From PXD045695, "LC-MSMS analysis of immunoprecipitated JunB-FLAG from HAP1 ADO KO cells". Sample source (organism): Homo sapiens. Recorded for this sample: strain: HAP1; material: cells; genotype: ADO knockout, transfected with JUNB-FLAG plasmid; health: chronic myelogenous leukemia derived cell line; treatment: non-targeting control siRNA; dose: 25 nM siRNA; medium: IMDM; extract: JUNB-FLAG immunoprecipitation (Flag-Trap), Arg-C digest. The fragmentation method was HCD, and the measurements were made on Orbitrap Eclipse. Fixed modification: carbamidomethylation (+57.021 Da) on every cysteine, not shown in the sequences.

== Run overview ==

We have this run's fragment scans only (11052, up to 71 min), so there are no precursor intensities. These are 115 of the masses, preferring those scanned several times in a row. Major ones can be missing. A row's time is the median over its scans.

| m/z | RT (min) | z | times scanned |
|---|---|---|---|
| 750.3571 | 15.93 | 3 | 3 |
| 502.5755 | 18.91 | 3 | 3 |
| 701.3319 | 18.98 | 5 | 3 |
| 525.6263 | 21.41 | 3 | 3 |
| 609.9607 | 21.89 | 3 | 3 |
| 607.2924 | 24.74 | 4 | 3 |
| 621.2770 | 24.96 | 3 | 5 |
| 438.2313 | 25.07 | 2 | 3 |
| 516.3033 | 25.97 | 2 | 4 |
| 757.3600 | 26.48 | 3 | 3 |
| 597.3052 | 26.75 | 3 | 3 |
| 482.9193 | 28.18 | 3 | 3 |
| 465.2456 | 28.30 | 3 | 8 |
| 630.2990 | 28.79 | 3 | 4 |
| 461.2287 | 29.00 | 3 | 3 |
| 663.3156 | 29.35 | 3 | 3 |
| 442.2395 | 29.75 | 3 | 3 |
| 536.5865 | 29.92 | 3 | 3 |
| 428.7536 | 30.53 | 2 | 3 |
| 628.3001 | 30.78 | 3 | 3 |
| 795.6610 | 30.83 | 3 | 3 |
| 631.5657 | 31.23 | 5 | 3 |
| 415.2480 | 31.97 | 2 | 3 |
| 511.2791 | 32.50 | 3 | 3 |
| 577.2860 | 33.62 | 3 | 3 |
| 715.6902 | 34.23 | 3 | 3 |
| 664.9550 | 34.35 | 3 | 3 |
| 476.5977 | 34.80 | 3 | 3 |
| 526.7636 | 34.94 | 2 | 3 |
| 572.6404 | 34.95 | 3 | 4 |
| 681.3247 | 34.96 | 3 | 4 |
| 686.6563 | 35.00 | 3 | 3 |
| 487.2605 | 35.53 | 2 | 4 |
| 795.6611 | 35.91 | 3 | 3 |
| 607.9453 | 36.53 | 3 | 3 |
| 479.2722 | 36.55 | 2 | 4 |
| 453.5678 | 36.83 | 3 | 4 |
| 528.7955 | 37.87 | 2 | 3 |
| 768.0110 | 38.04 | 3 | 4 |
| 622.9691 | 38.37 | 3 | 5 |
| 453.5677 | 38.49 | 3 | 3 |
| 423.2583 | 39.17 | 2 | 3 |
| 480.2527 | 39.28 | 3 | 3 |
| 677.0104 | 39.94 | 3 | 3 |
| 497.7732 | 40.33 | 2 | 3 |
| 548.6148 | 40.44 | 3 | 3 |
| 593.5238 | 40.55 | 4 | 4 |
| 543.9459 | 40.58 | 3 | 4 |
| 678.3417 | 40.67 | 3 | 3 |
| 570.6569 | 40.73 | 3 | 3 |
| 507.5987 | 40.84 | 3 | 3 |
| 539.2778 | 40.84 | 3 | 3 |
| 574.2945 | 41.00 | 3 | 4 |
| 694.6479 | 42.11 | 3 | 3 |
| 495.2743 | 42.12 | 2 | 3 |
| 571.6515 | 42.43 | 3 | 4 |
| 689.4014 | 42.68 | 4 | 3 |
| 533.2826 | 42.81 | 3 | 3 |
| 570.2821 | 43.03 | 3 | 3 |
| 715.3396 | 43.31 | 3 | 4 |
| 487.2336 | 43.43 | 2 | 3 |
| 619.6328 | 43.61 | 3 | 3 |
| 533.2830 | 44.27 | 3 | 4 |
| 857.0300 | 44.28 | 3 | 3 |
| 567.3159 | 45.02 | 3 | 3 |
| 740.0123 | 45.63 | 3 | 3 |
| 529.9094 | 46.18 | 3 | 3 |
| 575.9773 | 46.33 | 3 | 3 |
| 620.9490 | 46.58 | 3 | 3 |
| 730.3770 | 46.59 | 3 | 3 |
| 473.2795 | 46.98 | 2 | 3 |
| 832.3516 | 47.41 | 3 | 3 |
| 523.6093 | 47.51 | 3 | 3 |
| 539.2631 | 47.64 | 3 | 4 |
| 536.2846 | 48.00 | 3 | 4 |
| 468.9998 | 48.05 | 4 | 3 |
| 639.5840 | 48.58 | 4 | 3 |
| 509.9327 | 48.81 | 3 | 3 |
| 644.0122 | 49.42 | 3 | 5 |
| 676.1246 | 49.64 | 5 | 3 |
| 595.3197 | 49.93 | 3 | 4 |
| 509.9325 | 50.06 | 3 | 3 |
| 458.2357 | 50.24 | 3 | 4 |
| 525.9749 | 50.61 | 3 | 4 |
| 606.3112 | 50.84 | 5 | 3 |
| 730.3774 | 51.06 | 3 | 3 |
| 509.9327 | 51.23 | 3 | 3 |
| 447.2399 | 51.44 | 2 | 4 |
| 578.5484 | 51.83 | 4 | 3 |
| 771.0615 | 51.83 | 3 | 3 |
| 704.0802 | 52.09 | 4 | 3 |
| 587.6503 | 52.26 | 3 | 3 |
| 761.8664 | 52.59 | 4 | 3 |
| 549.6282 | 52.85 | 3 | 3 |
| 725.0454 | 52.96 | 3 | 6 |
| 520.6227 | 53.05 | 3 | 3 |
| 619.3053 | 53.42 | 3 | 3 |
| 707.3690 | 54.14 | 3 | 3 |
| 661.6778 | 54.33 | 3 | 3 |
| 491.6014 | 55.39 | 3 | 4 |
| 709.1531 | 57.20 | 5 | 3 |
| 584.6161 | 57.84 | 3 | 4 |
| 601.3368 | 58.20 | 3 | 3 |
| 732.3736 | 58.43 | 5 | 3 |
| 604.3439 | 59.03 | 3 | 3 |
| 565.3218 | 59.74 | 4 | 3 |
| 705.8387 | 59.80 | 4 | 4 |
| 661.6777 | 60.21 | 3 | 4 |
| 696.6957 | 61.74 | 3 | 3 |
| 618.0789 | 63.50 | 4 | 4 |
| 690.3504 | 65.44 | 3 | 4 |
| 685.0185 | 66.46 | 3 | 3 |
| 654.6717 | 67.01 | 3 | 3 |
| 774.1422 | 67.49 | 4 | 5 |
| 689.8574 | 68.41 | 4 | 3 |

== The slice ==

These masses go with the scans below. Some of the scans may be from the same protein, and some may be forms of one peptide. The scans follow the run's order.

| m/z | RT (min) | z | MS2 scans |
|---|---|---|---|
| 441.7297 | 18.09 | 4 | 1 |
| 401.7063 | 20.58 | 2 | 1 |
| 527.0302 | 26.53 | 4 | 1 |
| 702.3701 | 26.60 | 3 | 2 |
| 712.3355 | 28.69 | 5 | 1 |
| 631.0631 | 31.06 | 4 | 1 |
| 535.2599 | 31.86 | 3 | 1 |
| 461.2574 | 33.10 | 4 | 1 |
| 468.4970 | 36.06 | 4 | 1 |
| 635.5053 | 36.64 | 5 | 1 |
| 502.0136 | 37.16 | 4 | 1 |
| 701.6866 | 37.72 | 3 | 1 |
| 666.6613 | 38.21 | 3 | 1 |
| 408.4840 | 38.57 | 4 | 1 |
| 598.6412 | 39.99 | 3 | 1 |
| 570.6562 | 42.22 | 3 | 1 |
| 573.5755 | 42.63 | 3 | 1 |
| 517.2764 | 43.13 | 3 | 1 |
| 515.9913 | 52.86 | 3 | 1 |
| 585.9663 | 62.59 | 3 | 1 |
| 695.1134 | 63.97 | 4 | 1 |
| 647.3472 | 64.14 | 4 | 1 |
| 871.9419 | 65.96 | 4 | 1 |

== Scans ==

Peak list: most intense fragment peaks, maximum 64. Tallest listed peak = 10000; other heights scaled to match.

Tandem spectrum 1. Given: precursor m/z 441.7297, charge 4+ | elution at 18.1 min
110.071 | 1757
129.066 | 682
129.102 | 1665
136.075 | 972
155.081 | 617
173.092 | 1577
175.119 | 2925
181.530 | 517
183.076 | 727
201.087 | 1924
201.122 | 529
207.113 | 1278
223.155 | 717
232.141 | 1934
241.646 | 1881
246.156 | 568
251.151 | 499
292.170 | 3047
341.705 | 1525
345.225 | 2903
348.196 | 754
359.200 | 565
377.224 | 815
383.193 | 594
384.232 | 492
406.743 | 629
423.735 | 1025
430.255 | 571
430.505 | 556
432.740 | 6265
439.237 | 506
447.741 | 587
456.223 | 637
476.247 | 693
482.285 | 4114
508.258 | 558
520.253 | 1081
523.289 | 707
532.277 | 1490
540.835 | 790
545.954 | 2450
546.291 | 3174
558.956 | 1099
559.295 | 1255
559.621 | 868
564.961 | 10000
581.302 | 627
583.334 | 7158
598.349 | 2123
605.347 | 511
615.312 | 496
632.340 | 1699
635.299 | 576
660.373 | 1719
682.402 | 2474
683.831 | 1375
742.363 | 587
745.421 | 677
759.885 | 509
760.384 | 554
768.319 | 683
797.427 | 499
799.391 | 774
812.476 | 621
Call: AGLRPASCGPHKELDR
Estimated probability: 99%
Protein: Vascular endothelial growth factor C (VEGFC, P49767)
Ion assignments:
immonium H: 110.071
b2: 129.066
y1: 175.119
y7-NH3++: 439.237
y7++: 447.741
y12+++: 456.223
y8++: 476.247
y13+++: 508.258
y4: 532.277
y14+++: 545.954
y14+++ isotope: 546.291
y15+++: 564.961
y11++: 635.299
y5: 660.373
y12++: 683.831
y6: 797.427

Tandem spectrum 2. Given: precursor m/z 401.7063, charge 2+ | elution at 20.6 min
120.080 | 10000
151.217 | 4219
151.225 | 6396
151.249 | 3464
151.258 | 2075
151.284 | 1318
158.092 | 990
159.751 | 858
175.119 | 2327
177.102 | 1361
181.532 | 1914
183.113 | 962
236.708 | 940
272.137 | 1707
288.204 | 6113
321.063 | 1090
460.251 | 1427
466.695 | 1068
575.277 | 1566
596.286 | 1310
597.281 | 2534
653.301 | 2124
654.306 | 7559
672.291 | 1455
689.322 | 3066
Call: INDGDLR
Estimated probability: 99%
Protein: Partitioning defective 3 homolog (PARD3, Q8TEW0)
Ion assignments:
y1-NH3: 158.092
y1: 175.119
y2: 288.204
y4: 460.251
y5: 575.277
y6-NH3: 672.291
y6: 689.322

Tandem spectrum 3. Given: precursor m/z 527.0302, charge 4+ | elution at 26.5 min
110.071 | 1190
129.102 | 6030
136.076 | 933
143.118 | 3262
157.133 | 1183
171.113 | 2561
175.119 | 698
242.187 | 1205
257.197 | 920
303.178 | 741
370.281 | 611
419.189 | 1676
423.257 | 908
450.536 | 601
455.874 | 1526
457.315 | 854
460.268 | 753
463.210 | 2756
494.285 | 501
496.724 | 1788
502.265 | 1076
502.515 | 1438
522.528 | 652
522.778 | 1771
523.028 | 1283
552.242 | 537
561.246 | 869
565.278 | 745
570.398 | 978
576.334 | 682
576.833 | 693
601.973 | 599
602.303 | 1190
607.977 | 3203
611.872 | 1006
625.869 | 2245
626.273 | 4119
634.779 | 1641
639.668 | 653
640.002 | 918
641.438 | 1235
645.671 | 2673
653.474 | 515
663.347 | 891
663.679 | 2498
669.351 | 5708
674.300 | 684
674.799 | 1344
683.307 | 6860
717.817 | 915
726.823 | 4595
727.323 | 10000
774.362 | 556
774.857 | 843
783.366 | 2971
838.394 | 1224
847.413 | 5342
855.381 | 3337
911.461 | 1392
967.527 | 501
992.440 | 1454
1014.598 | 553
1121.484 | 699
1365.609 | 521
Call: VAIKKISPFEHQTYCQR
Estimated probability: 99%
Protein: Mitogen-activated protein kinase 1 (MAPK1, P28482) (or a close relative)
Ion assignments:
immonium H: 110.071
immonium Y: 136.076
a2: 143.118
b2: 171.113
y1: 175.119
internal-IK: 242.187
internal-KK: 257.197
y2: 303.178
internal-IKK: 370.281
y6-H2O++: 419.189
y10+++: 455.874
internal-KKIS: 457.315
b12+++: 460.268
y3: 463.210
y7++: 496.724
y16++++: 502.265
y16++++ isotope: 502.515
prec-H2O++++: 522.528
prec-NH3++++: 522.778
prec-NH3++++ isotope: 523.028
y8-H2O++: 552.242
y8++: 561.246
y13+++: 565.278
y14+++: 607.977
b11++: 625.869
y4: 626.273
y9++: 634.779
y15+++: 645.671
b6: 653.474
y16+++: 669.351
y10-H2O++: 674.300
y10-NH3++: 674.799
y10++: 683.307
y11-H2O++: 717.817
y11++: 726.823
y5: 727.323
y12-H2O++: 774.362
y12-NH3++: 774.857
y12++: 783.366
y13++: 847.413
y6: 855.381
y14++: 911.461
y7: 992.440
y8: 1121.484
y10: 1365.609

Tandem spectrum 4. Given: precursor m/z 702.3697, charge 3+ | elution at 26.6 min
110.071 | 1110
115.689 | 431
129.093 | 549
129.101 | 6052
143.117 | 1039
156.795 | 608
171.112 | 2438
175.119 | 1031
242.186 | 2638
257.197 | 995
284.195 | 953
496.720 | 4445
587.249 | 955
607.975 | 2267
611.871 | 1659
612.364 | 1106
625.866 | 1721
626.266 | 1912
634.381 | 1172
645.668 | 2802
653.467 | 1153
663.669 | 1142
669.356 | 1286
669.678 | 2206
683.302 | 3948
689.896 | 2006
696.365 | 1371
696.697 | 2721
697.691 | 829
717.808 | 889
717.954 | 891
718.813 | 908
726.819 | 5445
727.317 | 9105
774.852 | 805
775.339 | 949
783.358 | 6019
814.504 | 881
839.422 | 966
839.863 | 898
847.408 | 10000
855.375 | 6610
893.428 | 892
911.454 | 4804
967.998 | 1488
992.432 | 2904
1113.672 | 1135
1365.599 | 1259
The same neutral mass as scan 3, at another charge and at about the same time. Shared peaks include scan 3's y10, y10++, y11++, y12++, y13++, y14++, y14+++ and y15+++.
Call: VAIKKISPFEHQTYCQR
Estimated probability: 99%
Protein: Mitogen-activated protein kinase 1 (MAPK1, P28482) (or a close relative)
Ion assignments:
immonium H: 110.071
a2: 143.117
b2: 171.112
y1: 175.119
internal-IK: 242.186
internal-KK: 257.197
b3: 284.195
y7++: 496.720
y14+++: 607.975
b11++: 625.866
y4: 626.266
y15+++: 645.668
b6: 653.467
y10++: 683.302
b12++: 689.896
prec-H2O+++: 696.365
prec-NH3+++: 696.697
y11-H2O++: 717.808
y11++: 726.819
y5: 727.317
y12-NH3++: 774.852
y12++: 783.358
y13++: 847.408
y6: 855.375
y14++: 911.454
y15++: 967.998
y7: 992.432
b10: 1113.672
y10: 1365.599

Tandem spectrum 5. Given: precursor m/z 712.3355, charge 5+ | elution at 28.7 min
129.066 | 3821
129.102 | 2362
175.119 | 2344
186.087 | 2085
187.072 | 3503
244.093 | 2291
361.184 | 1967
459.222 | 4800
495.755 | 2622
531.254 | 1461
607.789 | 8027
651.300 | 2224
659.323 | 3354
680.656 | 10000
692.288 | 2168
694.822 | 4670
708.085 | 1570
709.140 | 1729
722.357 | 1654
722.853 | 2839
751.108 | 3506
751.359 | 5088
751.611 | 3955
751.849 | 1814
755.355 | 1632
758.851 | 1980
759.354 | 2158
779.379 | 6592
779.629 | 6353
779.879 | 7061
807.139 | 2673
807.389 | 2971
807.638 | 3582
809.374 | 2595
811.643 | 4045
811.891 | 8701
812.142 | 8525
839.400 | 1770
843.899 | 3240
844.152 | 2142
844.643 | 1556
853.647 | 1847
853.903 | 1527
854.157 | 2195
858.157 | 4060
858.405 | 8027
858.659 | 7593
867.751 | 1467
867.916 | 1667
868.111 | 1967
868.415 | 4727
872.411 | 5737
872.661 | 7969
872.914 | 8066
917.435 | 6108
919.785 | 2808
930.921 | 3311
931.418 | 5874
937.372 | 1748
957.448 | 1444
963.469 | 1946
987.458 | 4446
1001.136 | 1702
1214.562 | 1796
Call: AGGEELDEGVAKDNAKIDGATQSSPAEPKSEDADR
Estimated probability: 90%
Protein: Leucine-rich repeat flightless-interacting protein 1 (LRRFIP1, Q32MZ4)
Ion assignments:
b2: 129.066
y1: 175.119
b3: 186.087
internal-GGE: 244.093
y3: 361.184
y8++: 459.222
y11++: 607.789
y12++: 651.300
y6: 692.288
y13++: 694.822
y14++: 758.851
y14++ isotope: 759.354
y15++: 809.374
y25+++: 867.751
y8: 917.435
y27+++: 919.785
y18++: 930.921
y18++ isotope: 931.418
y19++: 987.458
y29+++: 1001.136
y11: 1214.562

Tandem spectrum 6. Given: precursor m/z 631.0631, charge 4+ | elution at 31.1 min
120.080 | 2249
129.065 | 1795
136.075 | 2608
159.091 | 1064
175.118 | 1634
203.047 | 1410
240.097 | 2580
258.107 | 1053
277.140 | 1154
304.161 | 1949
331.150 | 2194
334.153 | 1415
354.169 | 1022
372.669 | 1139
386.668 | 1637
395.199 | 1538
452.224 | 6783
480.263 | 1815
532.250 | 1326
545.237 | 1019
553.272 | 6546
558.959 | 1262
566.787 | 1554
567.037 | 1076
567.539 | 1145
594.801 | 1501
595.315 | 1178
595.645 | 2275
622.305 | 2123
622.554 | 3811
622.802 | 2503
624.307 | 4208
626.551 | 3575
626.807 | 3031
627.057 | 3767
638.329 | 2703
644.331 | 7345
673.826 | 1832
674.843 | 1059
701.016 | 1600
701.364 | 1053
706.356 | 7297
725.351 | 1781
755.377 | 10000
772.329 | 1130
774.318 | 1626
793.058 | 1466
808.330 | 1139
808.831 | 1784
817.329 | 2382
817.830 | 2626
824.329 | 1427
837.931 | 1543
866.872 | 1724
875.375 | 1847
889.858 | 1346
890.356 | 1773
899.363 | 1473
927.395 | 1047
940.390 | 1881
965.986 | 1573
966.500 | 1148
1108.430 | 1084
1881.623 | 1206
Call: no confident match

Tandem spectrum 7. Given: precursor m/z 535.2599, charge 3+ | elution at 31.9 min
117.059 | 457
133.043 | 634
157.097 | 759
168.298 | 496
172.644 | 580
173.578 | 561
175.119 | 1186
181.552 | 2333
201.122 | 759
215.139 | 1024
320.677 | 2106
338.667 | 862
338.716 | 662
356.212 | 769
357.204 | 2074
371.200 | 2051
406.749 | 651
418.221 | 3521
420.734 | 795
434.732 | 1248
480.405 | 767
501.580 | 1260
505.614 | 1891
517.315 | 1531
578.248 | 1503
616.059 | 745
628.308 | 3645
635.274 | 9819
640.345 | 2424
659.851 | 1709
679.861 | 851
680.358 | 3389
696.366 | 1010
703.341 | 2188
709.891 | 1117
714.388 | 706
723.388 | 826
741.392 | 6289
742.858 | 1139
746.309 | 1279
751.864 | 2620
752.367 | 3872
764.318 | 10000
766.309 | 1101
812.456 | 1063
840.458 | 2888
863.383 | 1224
Call: TPGRSELVEGCGWR
Estimated probability: 99%
Protein: Tripartite motif-containing protein 14 (TRIM14, Q14142)
Ion assignments:
immonium C(cam): 133.043
y1: 175.119
b7++: 371.200
y3: 418.221
b8++: 420.734
y13+++: 501.580
y4: 578.248
b6: 628.308
y5: 635.274
internal-PGRSEL: 640.345
y12++: 703.341
b7-H2O: 723.388
b7: 741.392
y13-H2O++: 742.858
y6-H2O: 746.309
y13++: 751.864
y13++ isotope: 752.367
y6: 764.318
b8: 840.458
y7: 863.383

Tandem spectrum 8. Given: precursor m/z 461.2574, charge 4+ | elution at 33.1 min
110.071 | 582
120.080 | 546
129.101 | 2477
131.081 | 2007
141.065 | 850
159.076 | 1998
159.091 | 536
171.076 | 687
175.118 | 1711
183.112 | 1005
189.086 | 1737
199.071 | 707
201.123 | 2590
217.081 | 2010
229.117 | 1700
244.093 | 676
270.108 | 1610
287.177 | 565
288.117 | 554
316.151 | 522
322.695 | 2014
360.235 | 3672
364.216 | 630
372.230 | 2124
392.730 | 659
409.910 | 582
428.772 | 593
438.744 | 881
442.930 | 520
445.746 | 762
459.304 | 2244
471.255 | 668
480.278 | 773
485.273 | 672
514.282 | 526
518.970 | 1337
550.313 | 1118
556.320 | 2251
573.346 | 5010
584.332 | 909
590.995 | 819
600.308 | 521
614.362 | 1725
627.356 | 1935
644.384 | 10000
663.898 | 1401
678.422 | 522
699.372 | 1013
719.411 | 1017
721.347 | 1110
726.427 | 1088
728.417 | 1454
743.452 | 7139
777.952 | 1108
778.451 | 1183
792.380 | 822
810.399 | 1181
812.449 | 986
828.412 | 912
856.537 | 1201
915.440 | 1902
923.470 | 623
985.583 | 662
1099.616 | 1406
Call: ASEVEVKNEIVANVGKR
Estimated probability: 99%
Protein: Leucine-rich repeat flightless-interacting protein 1 (LRRFIP1, Q32MZ4)
Ion assignments:
a2: 131.081
b2-H2O: 141.065
b2: 159.076
y1: 175.118
internal-SE-CO: 189.086
internal-SE-H2O: 199.071
internal-EV-CO: 201.123
internal-SE: 217.081
internal-EV: 229.117
internal-NE: 244.093
b3-H2O: 270.108
y5++: 287.177
b3: 288.117
internal-SEV: 316.151
y6++: 322.695
y3: 360.235
y7++: 372.230
y11+++: 409.910
y8++: 428.772
y12+++: 442.930
y4: 459.304
internal-EVKN: 471.255
internal-KNEI: 485.273
y14+++: 518.970
y10++: 550.313
y5-NH3: 556.320
y5: 573.346
y16+++: 590.995
y11++: 614.362
y6-NH3: 627.356
y6: 644.384
y12++: 663.898
y13-H2O++: 719.411
y7-NH3: 726.427
y13++: 728.417
y7: 743.452
y14++: 777.952
y14++ isotope: 778.451
y8: 856.537
y9: 985.583
y10: 1099.616

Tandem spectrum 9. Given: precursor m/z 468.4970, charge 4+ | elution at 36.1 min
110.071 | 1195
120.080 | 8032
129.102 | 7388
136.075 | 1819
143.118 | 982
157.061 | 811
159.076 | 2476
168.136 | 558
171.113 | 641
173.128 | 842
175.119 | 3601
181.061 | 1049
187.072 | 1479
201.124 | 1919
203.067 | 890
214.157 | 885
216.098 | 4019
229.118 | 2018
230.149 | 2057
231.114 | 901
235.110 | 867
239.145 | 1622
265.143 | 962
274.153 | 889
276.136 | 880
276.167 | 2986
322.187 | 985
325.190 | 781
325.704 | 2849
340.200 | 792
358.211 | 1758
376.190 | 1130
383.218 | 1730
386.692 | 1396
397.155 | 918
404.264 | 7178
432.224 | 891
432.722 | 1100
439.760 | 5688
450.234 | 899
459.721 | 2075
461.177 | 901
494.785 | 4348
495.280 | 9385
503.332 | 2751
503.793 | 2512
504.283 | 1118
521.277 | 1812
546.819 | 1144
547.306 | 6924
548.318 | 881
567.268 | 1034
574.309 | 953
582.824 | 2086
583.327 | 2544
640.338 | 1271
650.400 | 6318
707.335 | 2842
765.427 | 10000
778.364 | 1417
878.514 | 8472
Call: TKQFSDASQLDFVKTR
Estimated probability: 99%
Protein: Partitioning defective 3 homolog (PARD3, Q8TEW0)
Ion assignments:
immonium F: 120.080
internal-AS: 159.076
y1: 175.119
internal-DA: 187.072
internal-LD-CO: 201.124
internal-SD: 203.067
internal-SQ: 216.098
internal-LD: 229.118
b2: 230.149
internal-FS: 235.110
internal-QF: 276.136
y2: 276.167
y5++: 325.704
b3-H2O: 340.200
b3: 358.211
internal-LDF: 376.190
y6++: 383.218
y3: 404.264
y7++: 439.760
y8-H2O++: 494.785
y8-NH3++: 495.280
y4: 503.332
y8++: 503.793
y9++: 547.306
y10++: 582.824
y10++ isotope: 583.327
y11++: 640.338
y5: 650.400
b6: 707.335
y6: 765.427
y7: 878.514

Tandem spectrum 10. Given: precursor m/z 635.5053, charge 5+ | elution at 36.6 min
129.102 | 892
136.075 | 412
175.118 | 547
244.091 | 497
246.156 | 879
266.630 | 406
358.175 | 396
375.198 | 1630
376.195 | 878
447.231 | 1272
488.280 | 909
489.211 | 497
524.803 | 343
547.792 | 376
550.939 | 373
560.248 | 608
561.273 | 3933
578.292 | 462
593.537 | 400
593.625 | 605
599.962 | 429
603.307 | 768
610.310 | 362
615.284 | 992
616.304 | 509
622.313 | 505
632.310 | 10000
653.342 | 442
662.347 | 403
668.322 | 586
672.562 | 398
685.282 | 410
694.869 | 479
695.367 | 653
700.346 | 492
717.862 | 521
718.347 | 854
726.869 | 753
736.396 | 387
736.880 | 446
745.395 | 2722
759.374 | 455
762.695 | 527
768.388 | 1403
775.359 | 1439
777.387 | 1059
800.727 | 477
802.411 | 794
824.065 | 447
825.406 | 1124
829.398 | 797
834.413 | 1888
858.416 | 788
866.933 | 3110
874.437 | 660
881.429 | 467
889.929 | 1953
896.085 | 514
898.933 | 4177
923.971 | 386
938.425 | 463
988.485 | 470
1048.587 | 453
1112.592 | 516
Call: GGKDMAQSIYRPSKNLDKDMYGDDLEAR
Estimated probability: 90%
Protein: SNW domain-containing protein 1 (SNW1, Q13573)
Ion assignments:
immonium Y: 136.075
y1: 175.118
y2: 246.156
b4: 358.175
y3: 375.198
y4: 488.280
b5: 489.211
b6: 560.248
y5: 603.307
y6: 718.347
y19+++: 762.695
y7: 775.359
y21+++: 829.398
b24+++: 896.085
y8: 938.425

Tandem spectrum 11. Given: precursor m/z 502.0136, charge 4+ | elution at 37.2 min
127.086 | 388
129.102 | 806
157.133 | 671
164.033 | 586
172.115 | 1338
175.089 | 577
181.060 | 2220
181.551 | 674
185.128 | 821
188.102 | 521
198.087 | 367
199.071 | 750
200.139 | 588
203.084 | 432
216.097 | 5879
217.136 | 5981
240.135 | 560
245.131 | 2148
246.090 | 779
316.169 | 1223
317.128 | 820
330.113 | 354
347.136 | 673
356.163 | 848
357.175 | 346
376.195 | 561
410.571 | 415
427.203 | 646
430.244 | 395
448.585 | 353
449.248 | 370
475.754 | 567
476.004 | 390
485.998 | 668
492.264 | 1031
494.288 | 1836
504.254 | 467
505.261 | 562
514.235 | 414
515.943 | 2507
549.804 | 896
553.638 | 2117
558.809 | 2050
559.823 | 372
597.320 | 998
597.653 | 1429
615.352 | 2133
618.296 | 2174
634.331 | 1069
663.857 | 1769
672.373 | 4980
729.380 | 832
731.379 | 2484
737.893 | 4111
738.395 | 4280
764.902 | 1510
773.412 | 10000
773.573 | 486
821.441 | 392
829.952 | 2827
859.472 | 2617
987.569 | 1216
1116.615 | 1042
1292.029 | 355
Call: SQMLAMNIEKKLNQNSR
Estimated probability: 99%
Protein: Eukaryotic translation initiation factor 3 subunit E (EIF3E, P60228)
Ion assignments:
internal-LA-CO: 157.133
internal-AM-CO: 175.089
internal-LA: 185.128
a2: 188.102
b2-H2O: 198.087
b2-NH3: 199.071
internal-AM: 203.084
b2: 216.097
internal-ML-CO: 217.136
internal-ML: 245.131
internal-MN: 246.090
internal-MLA: 316.169
internal-AMN: 317.128
b3-NH3: 330.113
b3: 347.136
internal-NIE: 357.175
y3: 376.195
y10+++: 410.571
y7++: 430.244
y11+++: 448.585
y12+++: 492.264
y8++: 494.288
y4: 504.254
b5-NH3: 514.235
y13+++: 515.943
y9-H2O++: 549.804
y14+++: 553.638
y9++: 558.809
y15+++: 597.320
y15+++ isotope: 597.653
y10++: 615.352
y5: 618.296
y11-NH3++: 663.857
y11++: 672.373
y12-NH3++: 729.380
y6: 731.379
y12++: 737.893
y12++ isotope: 738.395
y13-NH3++: 764.902
y13++: 773.412
y14-NH3++: 821.441
y14++: 829.952
y7: 859.472
y8: 987.569
y9: 1116.615

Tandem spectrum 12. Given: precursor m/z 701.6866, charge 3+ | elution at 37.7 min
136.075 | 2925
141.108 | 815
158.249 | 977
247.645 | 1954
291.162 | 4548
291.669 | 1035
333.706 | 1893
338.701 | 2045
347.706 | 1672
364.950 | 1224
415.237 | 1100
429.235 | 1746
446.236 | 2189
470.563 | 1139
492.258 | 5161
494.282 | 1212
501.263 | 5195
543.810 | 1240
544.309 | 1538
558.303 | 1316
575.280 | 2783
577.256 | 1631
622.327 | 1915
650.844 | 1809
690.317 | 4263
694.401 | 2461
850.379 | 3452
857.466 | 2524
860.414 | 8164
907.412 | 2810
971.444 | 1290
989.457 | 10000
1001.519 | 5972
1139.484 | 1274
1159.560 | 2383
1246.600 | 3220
Call: RISHSLYSGIEGLDESPSR
Estimated probability: 99%
Protein: Partitioning defective 3 homolog (PARD3, Q8TEW0)
Ion assignments:
immonium Y: 136.075
b4++: 247.645
b5++: 291.162
b6-H2O++: 338.701
b6++: 347.706
b7++: 429.235
y4: 446.236
b9-H2O++: 492.258
b4: 494.282
b9++: 501.263
y5: 575.280
b11++: 622.327
b12++: 650.844
b6: 694.401
b7: 857.466
y8: 860.414
y9-H2O: 971.444
y9: 989.457
b9: 1001.519
y11: 1159.560
y12: 1246.600

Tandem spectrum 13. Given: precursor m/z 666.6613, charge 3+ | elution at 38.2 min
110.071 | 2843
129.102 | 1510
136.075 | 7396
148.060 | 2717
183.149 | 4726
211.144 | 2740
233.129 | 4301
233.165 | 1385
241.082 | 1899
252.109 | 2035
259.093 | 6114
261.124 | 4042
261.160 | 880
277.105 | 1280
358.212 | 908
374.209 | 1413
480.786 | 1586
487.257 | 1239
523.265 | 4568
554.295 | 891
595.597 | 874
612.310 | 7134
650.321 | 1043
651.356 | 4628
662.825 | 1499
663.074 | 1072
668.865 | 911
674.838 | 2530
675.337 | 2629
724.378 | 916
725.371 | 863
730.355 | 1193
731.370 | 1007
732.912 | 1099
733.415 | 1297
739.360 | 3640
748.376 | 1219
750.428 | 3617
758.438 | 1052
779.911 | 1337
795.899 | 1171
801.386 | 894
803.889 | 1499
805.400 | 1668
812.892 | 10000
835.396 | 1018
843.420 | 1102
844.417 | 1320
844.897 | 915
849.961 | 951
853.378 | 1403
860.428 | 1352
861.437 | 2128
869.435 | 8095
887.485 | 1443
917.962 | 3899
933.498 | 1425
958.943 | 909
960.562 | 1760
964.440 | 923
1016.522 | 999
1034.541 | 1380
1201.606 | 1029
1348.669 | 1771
Call: YPLFEGQETGKKETIEE
Estimated probability: 99%
Protein: Glycine--tRNA ligase (GARS1, P41250)
Ion assignments:
immonium Y: 136.075
y1: 148.060
internal-PL-CO: 183.149
internal-PL: 211.144
a2: 233.129
internal-LF-CO: 233.165
y2-H2O: 259.093
b2: 261.124
internal-LF: 261.160
y2: 277.105
internal-PLF: 358.212
b3: 374.209
internal-PLFE: 487.257
y16+++: 612.310
b5: 650.321
y12++: 674.838
y12++ isotope: 675.337
y6-H2O: 730.355
y13++: 739.360
y6: 748.376
b14-H2O++: 795.899
y14-H2O++: 803.889
y14++: 812.892
b7: 835.396
y15-H2O++: 860.428
b15++: 861.437
y15++: 869.435
y16++: 917.962
y8: 933.498
b8: 964.440
y9-H2O: 1016.522
y9: 1034.541
y12: 1348.669

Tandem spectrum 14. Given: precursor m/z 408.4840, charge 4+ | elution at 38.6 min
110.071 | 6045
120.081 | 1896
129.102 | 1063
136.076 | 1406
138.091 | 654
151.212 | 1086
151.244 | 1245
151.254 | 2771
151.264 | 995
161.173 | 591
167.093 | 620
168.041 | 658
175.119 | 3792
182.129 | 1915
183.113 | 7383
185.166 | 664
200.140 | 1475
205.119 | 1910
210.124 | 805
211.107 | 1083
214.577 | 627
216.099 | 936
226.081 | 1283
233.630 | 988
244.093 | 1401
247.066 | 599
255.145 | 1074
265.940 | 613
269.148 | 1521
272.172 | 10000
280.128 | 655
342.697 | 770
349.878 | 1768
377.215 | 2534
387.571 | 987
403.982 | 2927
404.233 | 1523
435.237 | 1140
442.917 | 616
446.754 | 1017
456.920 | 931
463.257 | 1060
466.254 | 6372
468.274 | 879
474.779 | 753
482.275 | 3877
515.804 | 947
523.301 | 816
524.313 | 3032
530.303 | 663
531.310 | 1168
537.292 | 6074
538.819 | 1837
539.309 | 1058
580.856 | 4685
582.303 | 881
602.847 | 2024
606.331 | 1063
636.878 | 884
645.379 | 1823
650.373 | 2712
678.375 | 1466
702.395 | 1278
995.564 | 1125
Call: QVNELVRAALAGHPR
Estimated probability: 99%
Protein: Platelet-activating factor acetylhydrolase IB subunit alpha1 (PAFAH1B3, Q15102)
Ion assignments:
immonium H: 110.071
y1: 175.119
a2: 200.140
y3++: 205.119
b2-H2O: 210.124
b2-NH3: 211.107
internal-NE-CO: 216.099
internal-NE-H2O: 226.081
y4++: 233.630
internal-NE: 244.093
y2-NH3: 255.145
y5++: 269.148
y2: 272.172
y10+++: 349.878
y11+++: 387.571
prec-H2O++++: 403.982
prec-NH3++++: 404.233
b8-H2O++: 446.754
y4: 466.254
y9++: 474.779
b9-H2O++: 482.275
y10-NH3++: 515.804
y10++: 524.313
y5: 537.292
b10-H2O++: 538.819
b10-NH3++: 539.309
y11++: 580.856
b12-H2O++: 602.847
y12++: 645.379
y6: 650.373
y13++: 702.395

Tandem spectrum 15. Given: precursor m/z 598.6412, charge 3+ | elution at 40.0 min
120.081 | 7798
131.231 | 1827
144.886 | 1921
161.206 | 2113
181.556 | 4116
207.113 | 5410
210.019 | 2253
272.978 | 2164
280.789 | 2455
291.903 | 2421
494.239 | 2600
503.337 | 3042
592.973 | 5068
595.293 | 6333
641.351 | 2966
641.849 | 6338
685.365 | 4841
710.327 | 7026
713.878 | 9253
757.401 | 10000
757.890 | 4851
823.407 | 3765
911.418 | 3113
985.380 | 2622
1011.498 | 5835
Call: QDLQGKITSLDTSTMR
Estimated probability: 90%
Protein: Nuclear receptor coactivator 2 (NCOA2, Q15596)
Ion assignments:
y4: 494.239
prec-NH3+++: 592.973
y5: 595.293
b13-H2O++: 685.365
y6: 710.327
y7: 823.407

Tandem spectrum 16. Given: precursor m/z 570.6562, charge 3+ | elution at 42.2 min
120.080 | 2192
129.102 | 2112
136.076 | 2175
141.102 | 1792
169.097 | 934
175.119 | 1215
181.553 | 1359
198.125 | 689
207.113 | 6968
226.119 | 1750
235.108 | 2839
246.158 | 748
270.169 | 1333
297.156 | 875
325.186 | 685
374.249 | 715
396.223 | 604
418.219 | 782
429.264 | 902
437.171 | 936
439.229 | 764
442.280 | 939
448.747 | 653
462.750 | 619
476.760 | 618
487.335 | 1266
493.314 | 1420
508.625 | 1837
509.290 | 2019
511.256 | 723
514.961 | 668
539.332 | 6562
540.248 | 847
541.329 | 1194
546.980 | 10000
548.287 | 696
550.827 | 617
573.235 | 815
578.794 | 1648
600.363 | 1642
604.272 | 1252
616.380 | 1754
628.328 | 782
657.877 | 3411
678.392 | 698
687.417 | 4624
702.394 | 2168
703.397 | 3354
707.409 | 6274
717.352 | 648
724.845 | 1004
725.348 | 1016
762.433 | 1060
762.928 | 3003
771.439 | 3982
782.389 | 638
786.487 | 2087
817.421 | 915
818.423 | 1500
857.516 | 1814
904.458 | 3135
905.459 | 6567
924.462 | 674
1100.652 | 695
Call: APQVDVDKAVAELKAR
Estimated probability: 99%
Protein: Glycine--tRNA ligase (GARS1, P41250)
Ion assignments:
a2: 141.102
b2: 169.097
y1: 175.119
y2: 246.158
b3: 297.156
internal-PQV: 325.186
y3: 374.249
b4: 396.223
b8-H2O++: 418.219
y8++: 429.264
b9++: 462.750
y4: 487.335
y9++: 493.314
b5: 511.256
y15+++: 546.980
y10++: 550.827
y11++: 600.363
y5: 616.380
y12++: 657.877
y6: 687.417
y13++: 707.409
b7: 725.348
y14-H2O++: 762.433
y14-NH3++: 762.928
y14++: 771.439
y7: 786.487
y8: 857.516
b9: 924.462
y10: 1100.652

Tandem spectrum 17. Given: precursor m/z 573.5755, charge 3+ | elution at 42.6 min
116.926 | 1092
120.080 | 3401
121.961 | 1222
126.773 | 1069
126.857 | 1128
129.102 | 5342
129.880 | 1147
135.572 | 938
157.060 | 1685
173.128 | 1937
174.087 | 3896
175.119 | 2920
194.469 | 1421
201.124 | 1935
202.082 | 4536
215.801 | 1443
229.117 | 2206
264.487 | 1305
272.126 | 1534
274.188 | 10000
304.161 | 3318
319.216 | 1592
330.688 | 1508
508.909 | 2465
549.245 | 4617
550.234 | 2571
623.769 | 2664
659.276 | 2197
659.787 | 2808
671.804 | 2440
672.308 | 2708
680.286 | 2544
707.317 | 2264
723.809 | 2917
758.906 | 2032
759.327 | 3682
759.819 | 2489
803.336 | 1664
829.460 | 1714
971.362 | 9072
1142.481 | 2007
Call: NSAEAFKCMMCDVR
Estimated probability: 99%
Protein: YY1-associated factor 2 (YAF2, Q8IY57)
Ion assignments:
immonium F: 120.080
a2: 174.087
y1: 175.119
b2: 202.082
internal-AEA: 272.126
y2: 274.188
y4: 549.245
y8++: 550.234
y9++: 623.769
y10++: 659.276
y5: 680.286
y11++: 723.809
y12++: 759.327
y7: 971.362

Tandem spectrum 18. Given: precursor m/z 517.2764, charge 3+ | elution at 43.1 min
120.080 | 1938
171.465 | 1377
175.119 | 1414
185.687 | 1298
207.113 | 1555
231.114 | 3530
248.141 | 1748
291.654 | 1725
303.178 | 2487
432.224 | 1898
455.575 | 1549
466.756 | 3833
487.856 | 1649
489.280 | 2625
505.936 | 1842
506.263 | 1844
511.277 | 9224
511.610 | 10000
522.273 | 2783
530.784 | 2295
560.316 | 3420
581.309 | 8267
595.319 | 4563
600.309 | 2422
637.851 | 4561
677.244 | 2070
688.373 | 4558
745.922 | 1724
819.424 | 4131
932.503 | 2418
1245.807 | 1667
Call: QFLTQLMQKEQR
Estimated probability: 99%
Protein: Splicing factor 3A subunit 1 (SF3A1, Q15459)
Ion assignments:
immonium F: 120.080
y1: 175.119
a2: 248.141
y2: 303.178
y3: 432.224
y7++: 466.756
prec-H2O+++: 511.277
prec-NH3+++: 511.610
y8-NH3++: 522.273
y8++: 530.784
y4: 560.316
y9++: 581.309
b5-H2O: 600.309
y10++: 637.851
y5: 688.373
y6: 819.424
y7: 932.503

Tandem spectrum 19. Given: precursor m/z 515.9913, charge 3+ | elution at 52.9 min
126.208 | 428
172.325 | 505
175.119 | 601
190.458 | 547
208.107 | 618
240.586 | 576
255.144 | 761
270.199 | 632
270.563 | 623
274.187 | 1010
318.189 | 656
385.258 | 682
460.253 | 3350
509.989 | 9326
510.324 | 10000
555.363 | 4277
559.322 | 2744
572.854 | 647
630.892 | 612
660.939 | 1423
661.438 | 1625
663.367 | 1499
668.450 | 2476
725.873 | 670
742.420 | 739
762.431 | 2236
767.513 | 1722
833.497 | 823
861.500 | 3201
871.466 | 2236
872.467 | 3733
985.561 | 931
Call: QPQARVVVLGLLPR
Estimated probability: 90%
Protein: Platelet-activating factor acetylhydrolase IB subunit alpha1 (PAFAH1B3, Q15102)
Ion assignments:
y1: 175.119
b2-H2O: 208.107
y2-NH3: 255.144
y3: 385.258
prec-H2O+++: 509.989
prec-NH3+++: 510.324
y5: 555.363
b11-NH3++: 572.854
y12++: 660.939
y12++ isotope: 661.438
b6-NH3: 663.367
y6: 668.450
b7-NH3: 762.431
y7: 767.513
b8-NH3: 861.500
Likely co-fragmented peptide: SSLRGLAGEIVGEVR, charge 3, m/z 514.96; its peaks: y2 274.187, y4 460.253, y5 559.322, b8 742.420, b9 871.466

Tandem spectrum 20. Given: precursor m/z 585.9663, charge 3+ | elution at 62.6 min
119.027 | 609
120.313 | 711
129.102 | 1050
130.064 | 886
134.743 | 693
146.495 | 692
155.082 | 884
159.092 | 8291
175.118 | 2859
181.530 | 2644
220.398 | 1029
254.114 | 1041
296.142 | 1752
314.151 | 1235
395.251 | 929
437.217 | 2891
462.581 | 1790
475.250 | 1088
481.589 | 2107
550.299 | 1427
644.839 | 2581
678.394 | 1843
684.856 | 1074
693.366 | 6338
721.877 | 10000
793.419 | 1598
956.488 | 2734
Call: unknown

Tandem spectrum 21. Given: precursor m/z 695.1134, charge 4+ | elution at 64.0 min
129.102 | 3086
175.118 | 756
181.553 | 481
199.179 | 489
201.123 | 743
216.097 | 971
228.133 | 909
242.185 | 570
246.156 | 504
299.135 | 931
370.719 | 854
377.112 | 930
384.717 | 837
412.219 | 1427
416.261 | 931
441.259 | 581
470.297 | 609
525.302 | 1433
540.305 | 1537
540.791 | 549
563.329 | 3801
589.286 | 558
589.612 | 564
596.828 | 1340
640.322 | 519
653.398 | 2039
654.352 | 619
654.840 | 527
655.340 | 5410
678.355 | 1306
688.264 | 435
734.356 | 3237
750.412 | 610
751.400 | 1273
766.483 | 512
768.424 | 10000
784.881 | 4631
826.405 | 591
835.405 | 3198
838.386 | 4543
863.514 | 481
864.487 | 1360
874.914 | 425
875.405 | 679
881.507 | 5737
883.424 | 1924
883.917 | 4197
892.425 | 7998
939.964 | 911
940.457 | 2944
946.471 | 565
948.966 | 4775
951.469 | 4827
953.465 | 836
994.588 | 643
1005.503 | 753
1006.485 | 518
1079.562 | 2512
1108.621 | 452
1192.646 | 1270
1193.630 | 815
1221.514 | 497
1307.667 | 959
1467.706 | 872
Call: DLKPSNLLLNTTCDLKICDFGLAR
Estimated probability: 65%
Alternatives: DLKPSNLLINTTCDLKICDFGLAR 35%
Mass alone cannot separate the I and L versions.
Protein: Mitogen-activated protein kinase 1 (MAPK1, P28482) (or a close relative)
Ion assignments, taking the likeliest candidate:
y1: 175.118
a2: 201.123
internal-NT: 216.097
internal-NL: 228.133
internal-LK: 242.185
y2: 246.156
internal-PSN: 299.135
internal-TCD: 377.112
b7++: 384.717
internal-PSNL: 412.219
y4: 416.261
b8++: 441.259
internal-DLKI: 470.297
internal-PSNLL: 525.302
y5: 563.329
y10++: 596.828
b6: 655.340
y6: 678.355
y12++: 734.356
b7-H2O: 750.412
b7-NH3: 751.400
b7: 768.424
y13++: 784.881
y14-H2O++: 826.405
y14++: 835.405
y7: 838.386
b8-NH3: 864.487
b8: 881.507
y15-H2O++: 883.424
y15-NH3++: 883.917
y15++: 892.425
y16-H2O++: 939.964
y16-NH3++: 940.457
y16++: 948.966
y8: 951.469
b9: 994.588
y17++: 1005.503
y9: 1079.562
y10: 1192.646
y11: 1307.667
y12: 1467.706

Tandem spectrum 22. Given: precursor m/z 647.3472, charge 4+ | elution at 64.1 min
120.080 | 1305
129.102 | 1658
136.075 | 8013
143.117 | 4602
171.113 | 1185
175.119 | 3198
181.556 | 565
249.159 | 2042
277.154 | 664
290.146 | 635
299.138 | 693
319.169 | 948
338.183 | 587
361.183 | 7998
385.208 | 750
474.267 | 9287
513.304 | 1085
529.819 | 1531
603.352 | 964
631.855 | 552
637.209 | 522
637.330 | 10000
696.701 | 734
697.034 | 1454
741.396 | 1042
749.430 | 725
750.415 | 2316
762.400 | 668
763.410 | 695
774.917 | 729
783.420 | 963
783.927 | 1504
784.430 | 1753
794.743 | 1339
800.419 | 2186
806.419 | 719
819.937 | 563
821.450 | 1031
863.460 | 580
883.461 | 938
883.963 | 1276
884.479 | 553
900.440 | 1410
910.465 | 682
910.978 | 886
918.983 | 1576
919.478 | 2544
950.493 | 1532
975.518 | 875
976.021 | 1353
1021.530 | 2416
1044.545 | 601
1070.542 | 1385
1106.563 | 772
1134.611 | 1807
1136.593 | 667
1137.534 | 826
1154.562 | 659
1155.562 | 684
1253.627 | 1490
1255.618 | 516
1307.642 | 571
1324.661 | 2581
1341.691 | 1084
Call: GLQTVHINENFAKLAEALYIADR
Estimated probability: 99%
Protein: SNW domain-containing protein 1 (SNW1, Q13573)
Ion assignments:
immonium F: 120.080
immonium Y: 136.075
a2: 143.117
b2: 171.113
y1: 175.119
internal-LY-CO: 249.159
internal-LY: 277.154
y2: 290.146
y5++: 319.169
internal-TVH: 338.183
y3: 361.183
internal-LAEA: 385.208
y4: 474.267
y11++: 631.855
y5: 637.330
y18+++: 696.701
y18+++ isotope: 697.034
b7: 749.430
y6: 750.415
y20+++: 763.410
b14-NH3++: 774.917
b14++: 783.420
b14++ isotope: 783.927
b14++ 2nd isotope: 784.430
y7: 821.450
b16++: 883.461
b16++ isotope: 883.963
b17-NH3++: 910.465
b17++: 918.983
y16++: 919.478
y8: 950.493
b18++: 975.518
y17++: 976.021
y9: 1021.530
y18++: 1044.545
b10: 1106.563
y10: 1134.611
b11: 1253.627
b12-NH3: 1307.642
b12: 1324.661

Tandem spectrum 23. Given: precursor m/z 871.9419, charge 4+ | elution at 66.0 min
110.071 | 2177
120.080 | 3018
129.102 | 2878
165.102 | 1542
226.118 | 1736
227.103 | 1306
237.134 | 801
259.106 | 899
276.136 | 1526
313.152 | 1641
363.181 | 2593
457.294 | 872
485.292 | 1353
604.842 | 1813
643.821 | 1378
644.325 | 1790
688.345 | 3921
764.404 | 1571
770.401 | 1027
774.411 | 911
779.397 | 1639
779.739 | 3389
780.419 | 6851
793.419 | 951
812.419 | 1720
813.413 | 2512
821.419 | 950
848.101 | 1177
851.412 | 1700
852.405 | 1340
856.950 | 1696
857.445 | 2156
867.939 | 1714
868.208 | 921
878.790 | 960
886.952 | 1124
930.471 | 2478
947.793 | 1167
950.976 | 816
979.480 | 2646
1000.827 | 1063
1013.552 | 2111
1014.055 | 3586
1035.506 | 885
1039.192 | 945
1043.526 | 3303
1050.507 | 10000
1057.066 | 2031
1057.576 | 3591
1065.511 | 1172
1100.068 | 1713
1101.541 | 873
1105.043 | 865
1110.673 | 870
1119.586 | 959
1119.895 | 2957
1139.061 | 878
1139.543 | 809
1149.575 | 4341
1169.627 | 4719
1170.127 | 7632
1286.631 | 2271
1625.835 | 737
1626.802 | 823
Call: KGWIPRLLEDFGDGGAFPEIHVAQYPLDMGR
Estimated probability: 99%
Protein: SNW domain-containing protein 1 (SNW1, Q13573)
Ion assignments:
immonium H: 110.071
immonium F: 120.080
internal-PE: 227.103
internal-HV: 237.134
internal-GAF: 276.136
y3: 363.181
a4: 457.294
b4: 485.292
b10++: 604.842
y11++: 643.821
y11++ isotope: 644.325
y6: 688.345
b13++: 764.404
b21+++: 779.397
b22+++: 812.419
y14++: 813.413
b15++: 821.419
y7: 851.412
b16++: 856.950
b16++ isotope: 857.445
b24+++: 878.790
y15++: 886.952
b17++: 930.471
y17++: 950.976
y8: 979.480
y27+++: 1000.827
b19++: 1043.526
y9: 1050.507
y20++: 1065.511
b20++: 1100.068
y21++: 1139.061
y10: 1149.575
y11: 1286.631
y14: 1625.835

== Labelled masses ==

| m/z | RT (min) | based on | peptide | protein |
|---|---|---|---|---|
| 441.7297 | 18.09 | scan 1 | AGLRPASCGPHKELDR | VEGFC |
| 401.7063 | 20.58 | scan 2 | INDGDLR | PARD3 |
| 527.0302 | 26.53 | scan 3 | VAIKKISPFEHQTYCQR | MAPK1 (or a close relative) |
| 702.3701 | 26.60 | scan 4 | VAIKKISPFEHQTYCQR | MAPK1 (or a close relative) |
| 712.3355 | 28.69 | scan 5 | AGGEELDEGVAKDNAKIDGATQSSPAEPKSEDADR | LRRFIP1 |
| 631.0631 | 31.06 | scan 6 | unknown | - |
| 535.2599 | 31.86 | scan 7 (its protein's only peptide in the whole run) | TPGRSELVEGCGWR | TRIM14 (rests on one peptide) |
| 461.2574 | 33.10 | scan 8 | ASEVEVKNEIVANVGKR | LRRFIP1 |
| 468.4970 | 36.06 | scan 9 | TKQFSDASQLDFVKTR | PARD3 |
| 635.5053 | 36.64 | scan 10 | GGKDMAQSIYRPSKNLDKDMYGDDLEAR | SNW1 |
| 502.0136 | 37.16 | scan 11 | SQMLAMNIEKKLNQNSR | EIF3E |
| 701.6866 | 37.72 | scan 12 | RISHSLYSGIEGLDESPSR | PARD3 |
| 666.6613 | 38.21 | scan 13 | YPLFEGQETGKKETIEE | GARS1 |
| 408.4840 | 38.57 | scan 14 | QVNELVRAALAGHPR | PAFAH1B3 |
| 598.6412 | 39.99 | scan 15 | QDLQGKITSLDTSTMR | NCOA2 |
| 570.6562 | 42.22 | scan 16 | APQVDVDKAVAELKAR | GARS1 |
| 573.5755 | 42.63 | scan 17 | NSAEAFKCMMCDVR | YAF2 |
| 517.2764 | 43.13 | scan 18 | QFLTQLMQKEQR | SF3A1 |
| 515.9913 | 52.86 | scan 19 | QPQARVVVLGLLPR | PAFAH1B3 |
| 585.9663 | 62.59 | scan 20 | unknown | - |
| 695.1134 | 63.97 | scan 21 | DLKPSNLLLNTTCDLKICDFGLAR (I or L uncertain) | MAPK1 (or a close relative) |
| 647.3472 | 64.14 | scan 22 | GLQTVHINENFAKLAEALYIADR | SNW1 |
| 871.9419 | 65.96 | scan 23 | KGWIPRLLEDFGDGGAFPEIHVAQYPLDMGR | SNW1 |

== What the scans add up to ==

- Scans 2, 9 and 12: 3 peptides of Partitioning defective 3 homolog (PARD3, Q8TEW0). These scans cover residues 327-333, 713-731 and 833-848 of its 1356 residues.
- Scans 3, 4 and 21: 2 peptides of Mitogen-activated protein kinase 1 (MAPK1, P28482). These scans cover residues 51-67 and 149-172 of its 360 residues. Each could also come from a close relative.
- Scans 5 and 8: 2 peptides of Leucine-rich repeat flightless-interacting protein 1 (LRRFIP1, Q32MZ4). These scans cover residues 299-315 and 691-725 of its 808 residues.
- Scans 10, 22 and 23: 3 peptides of SNW domain-containing protein 1 (SNW1, Q13573). These scans cover residues 48-78, 274-296 and 439-466 of its 536 residues.
- Scans 13 and 16: 2 peptides of Glycine--tRNA ligase (GARS1, P41250). These scans cover residues 86-101 and 723-739 of its 739 residues.
- Scans 14 and 19: 2 peptides of Platelet-activating factor acetylhydrolase IB subunit alpha1 (PAFAH1B3, Q15102). These scans cover residues 128-141 and 154-168 of its 231 residues.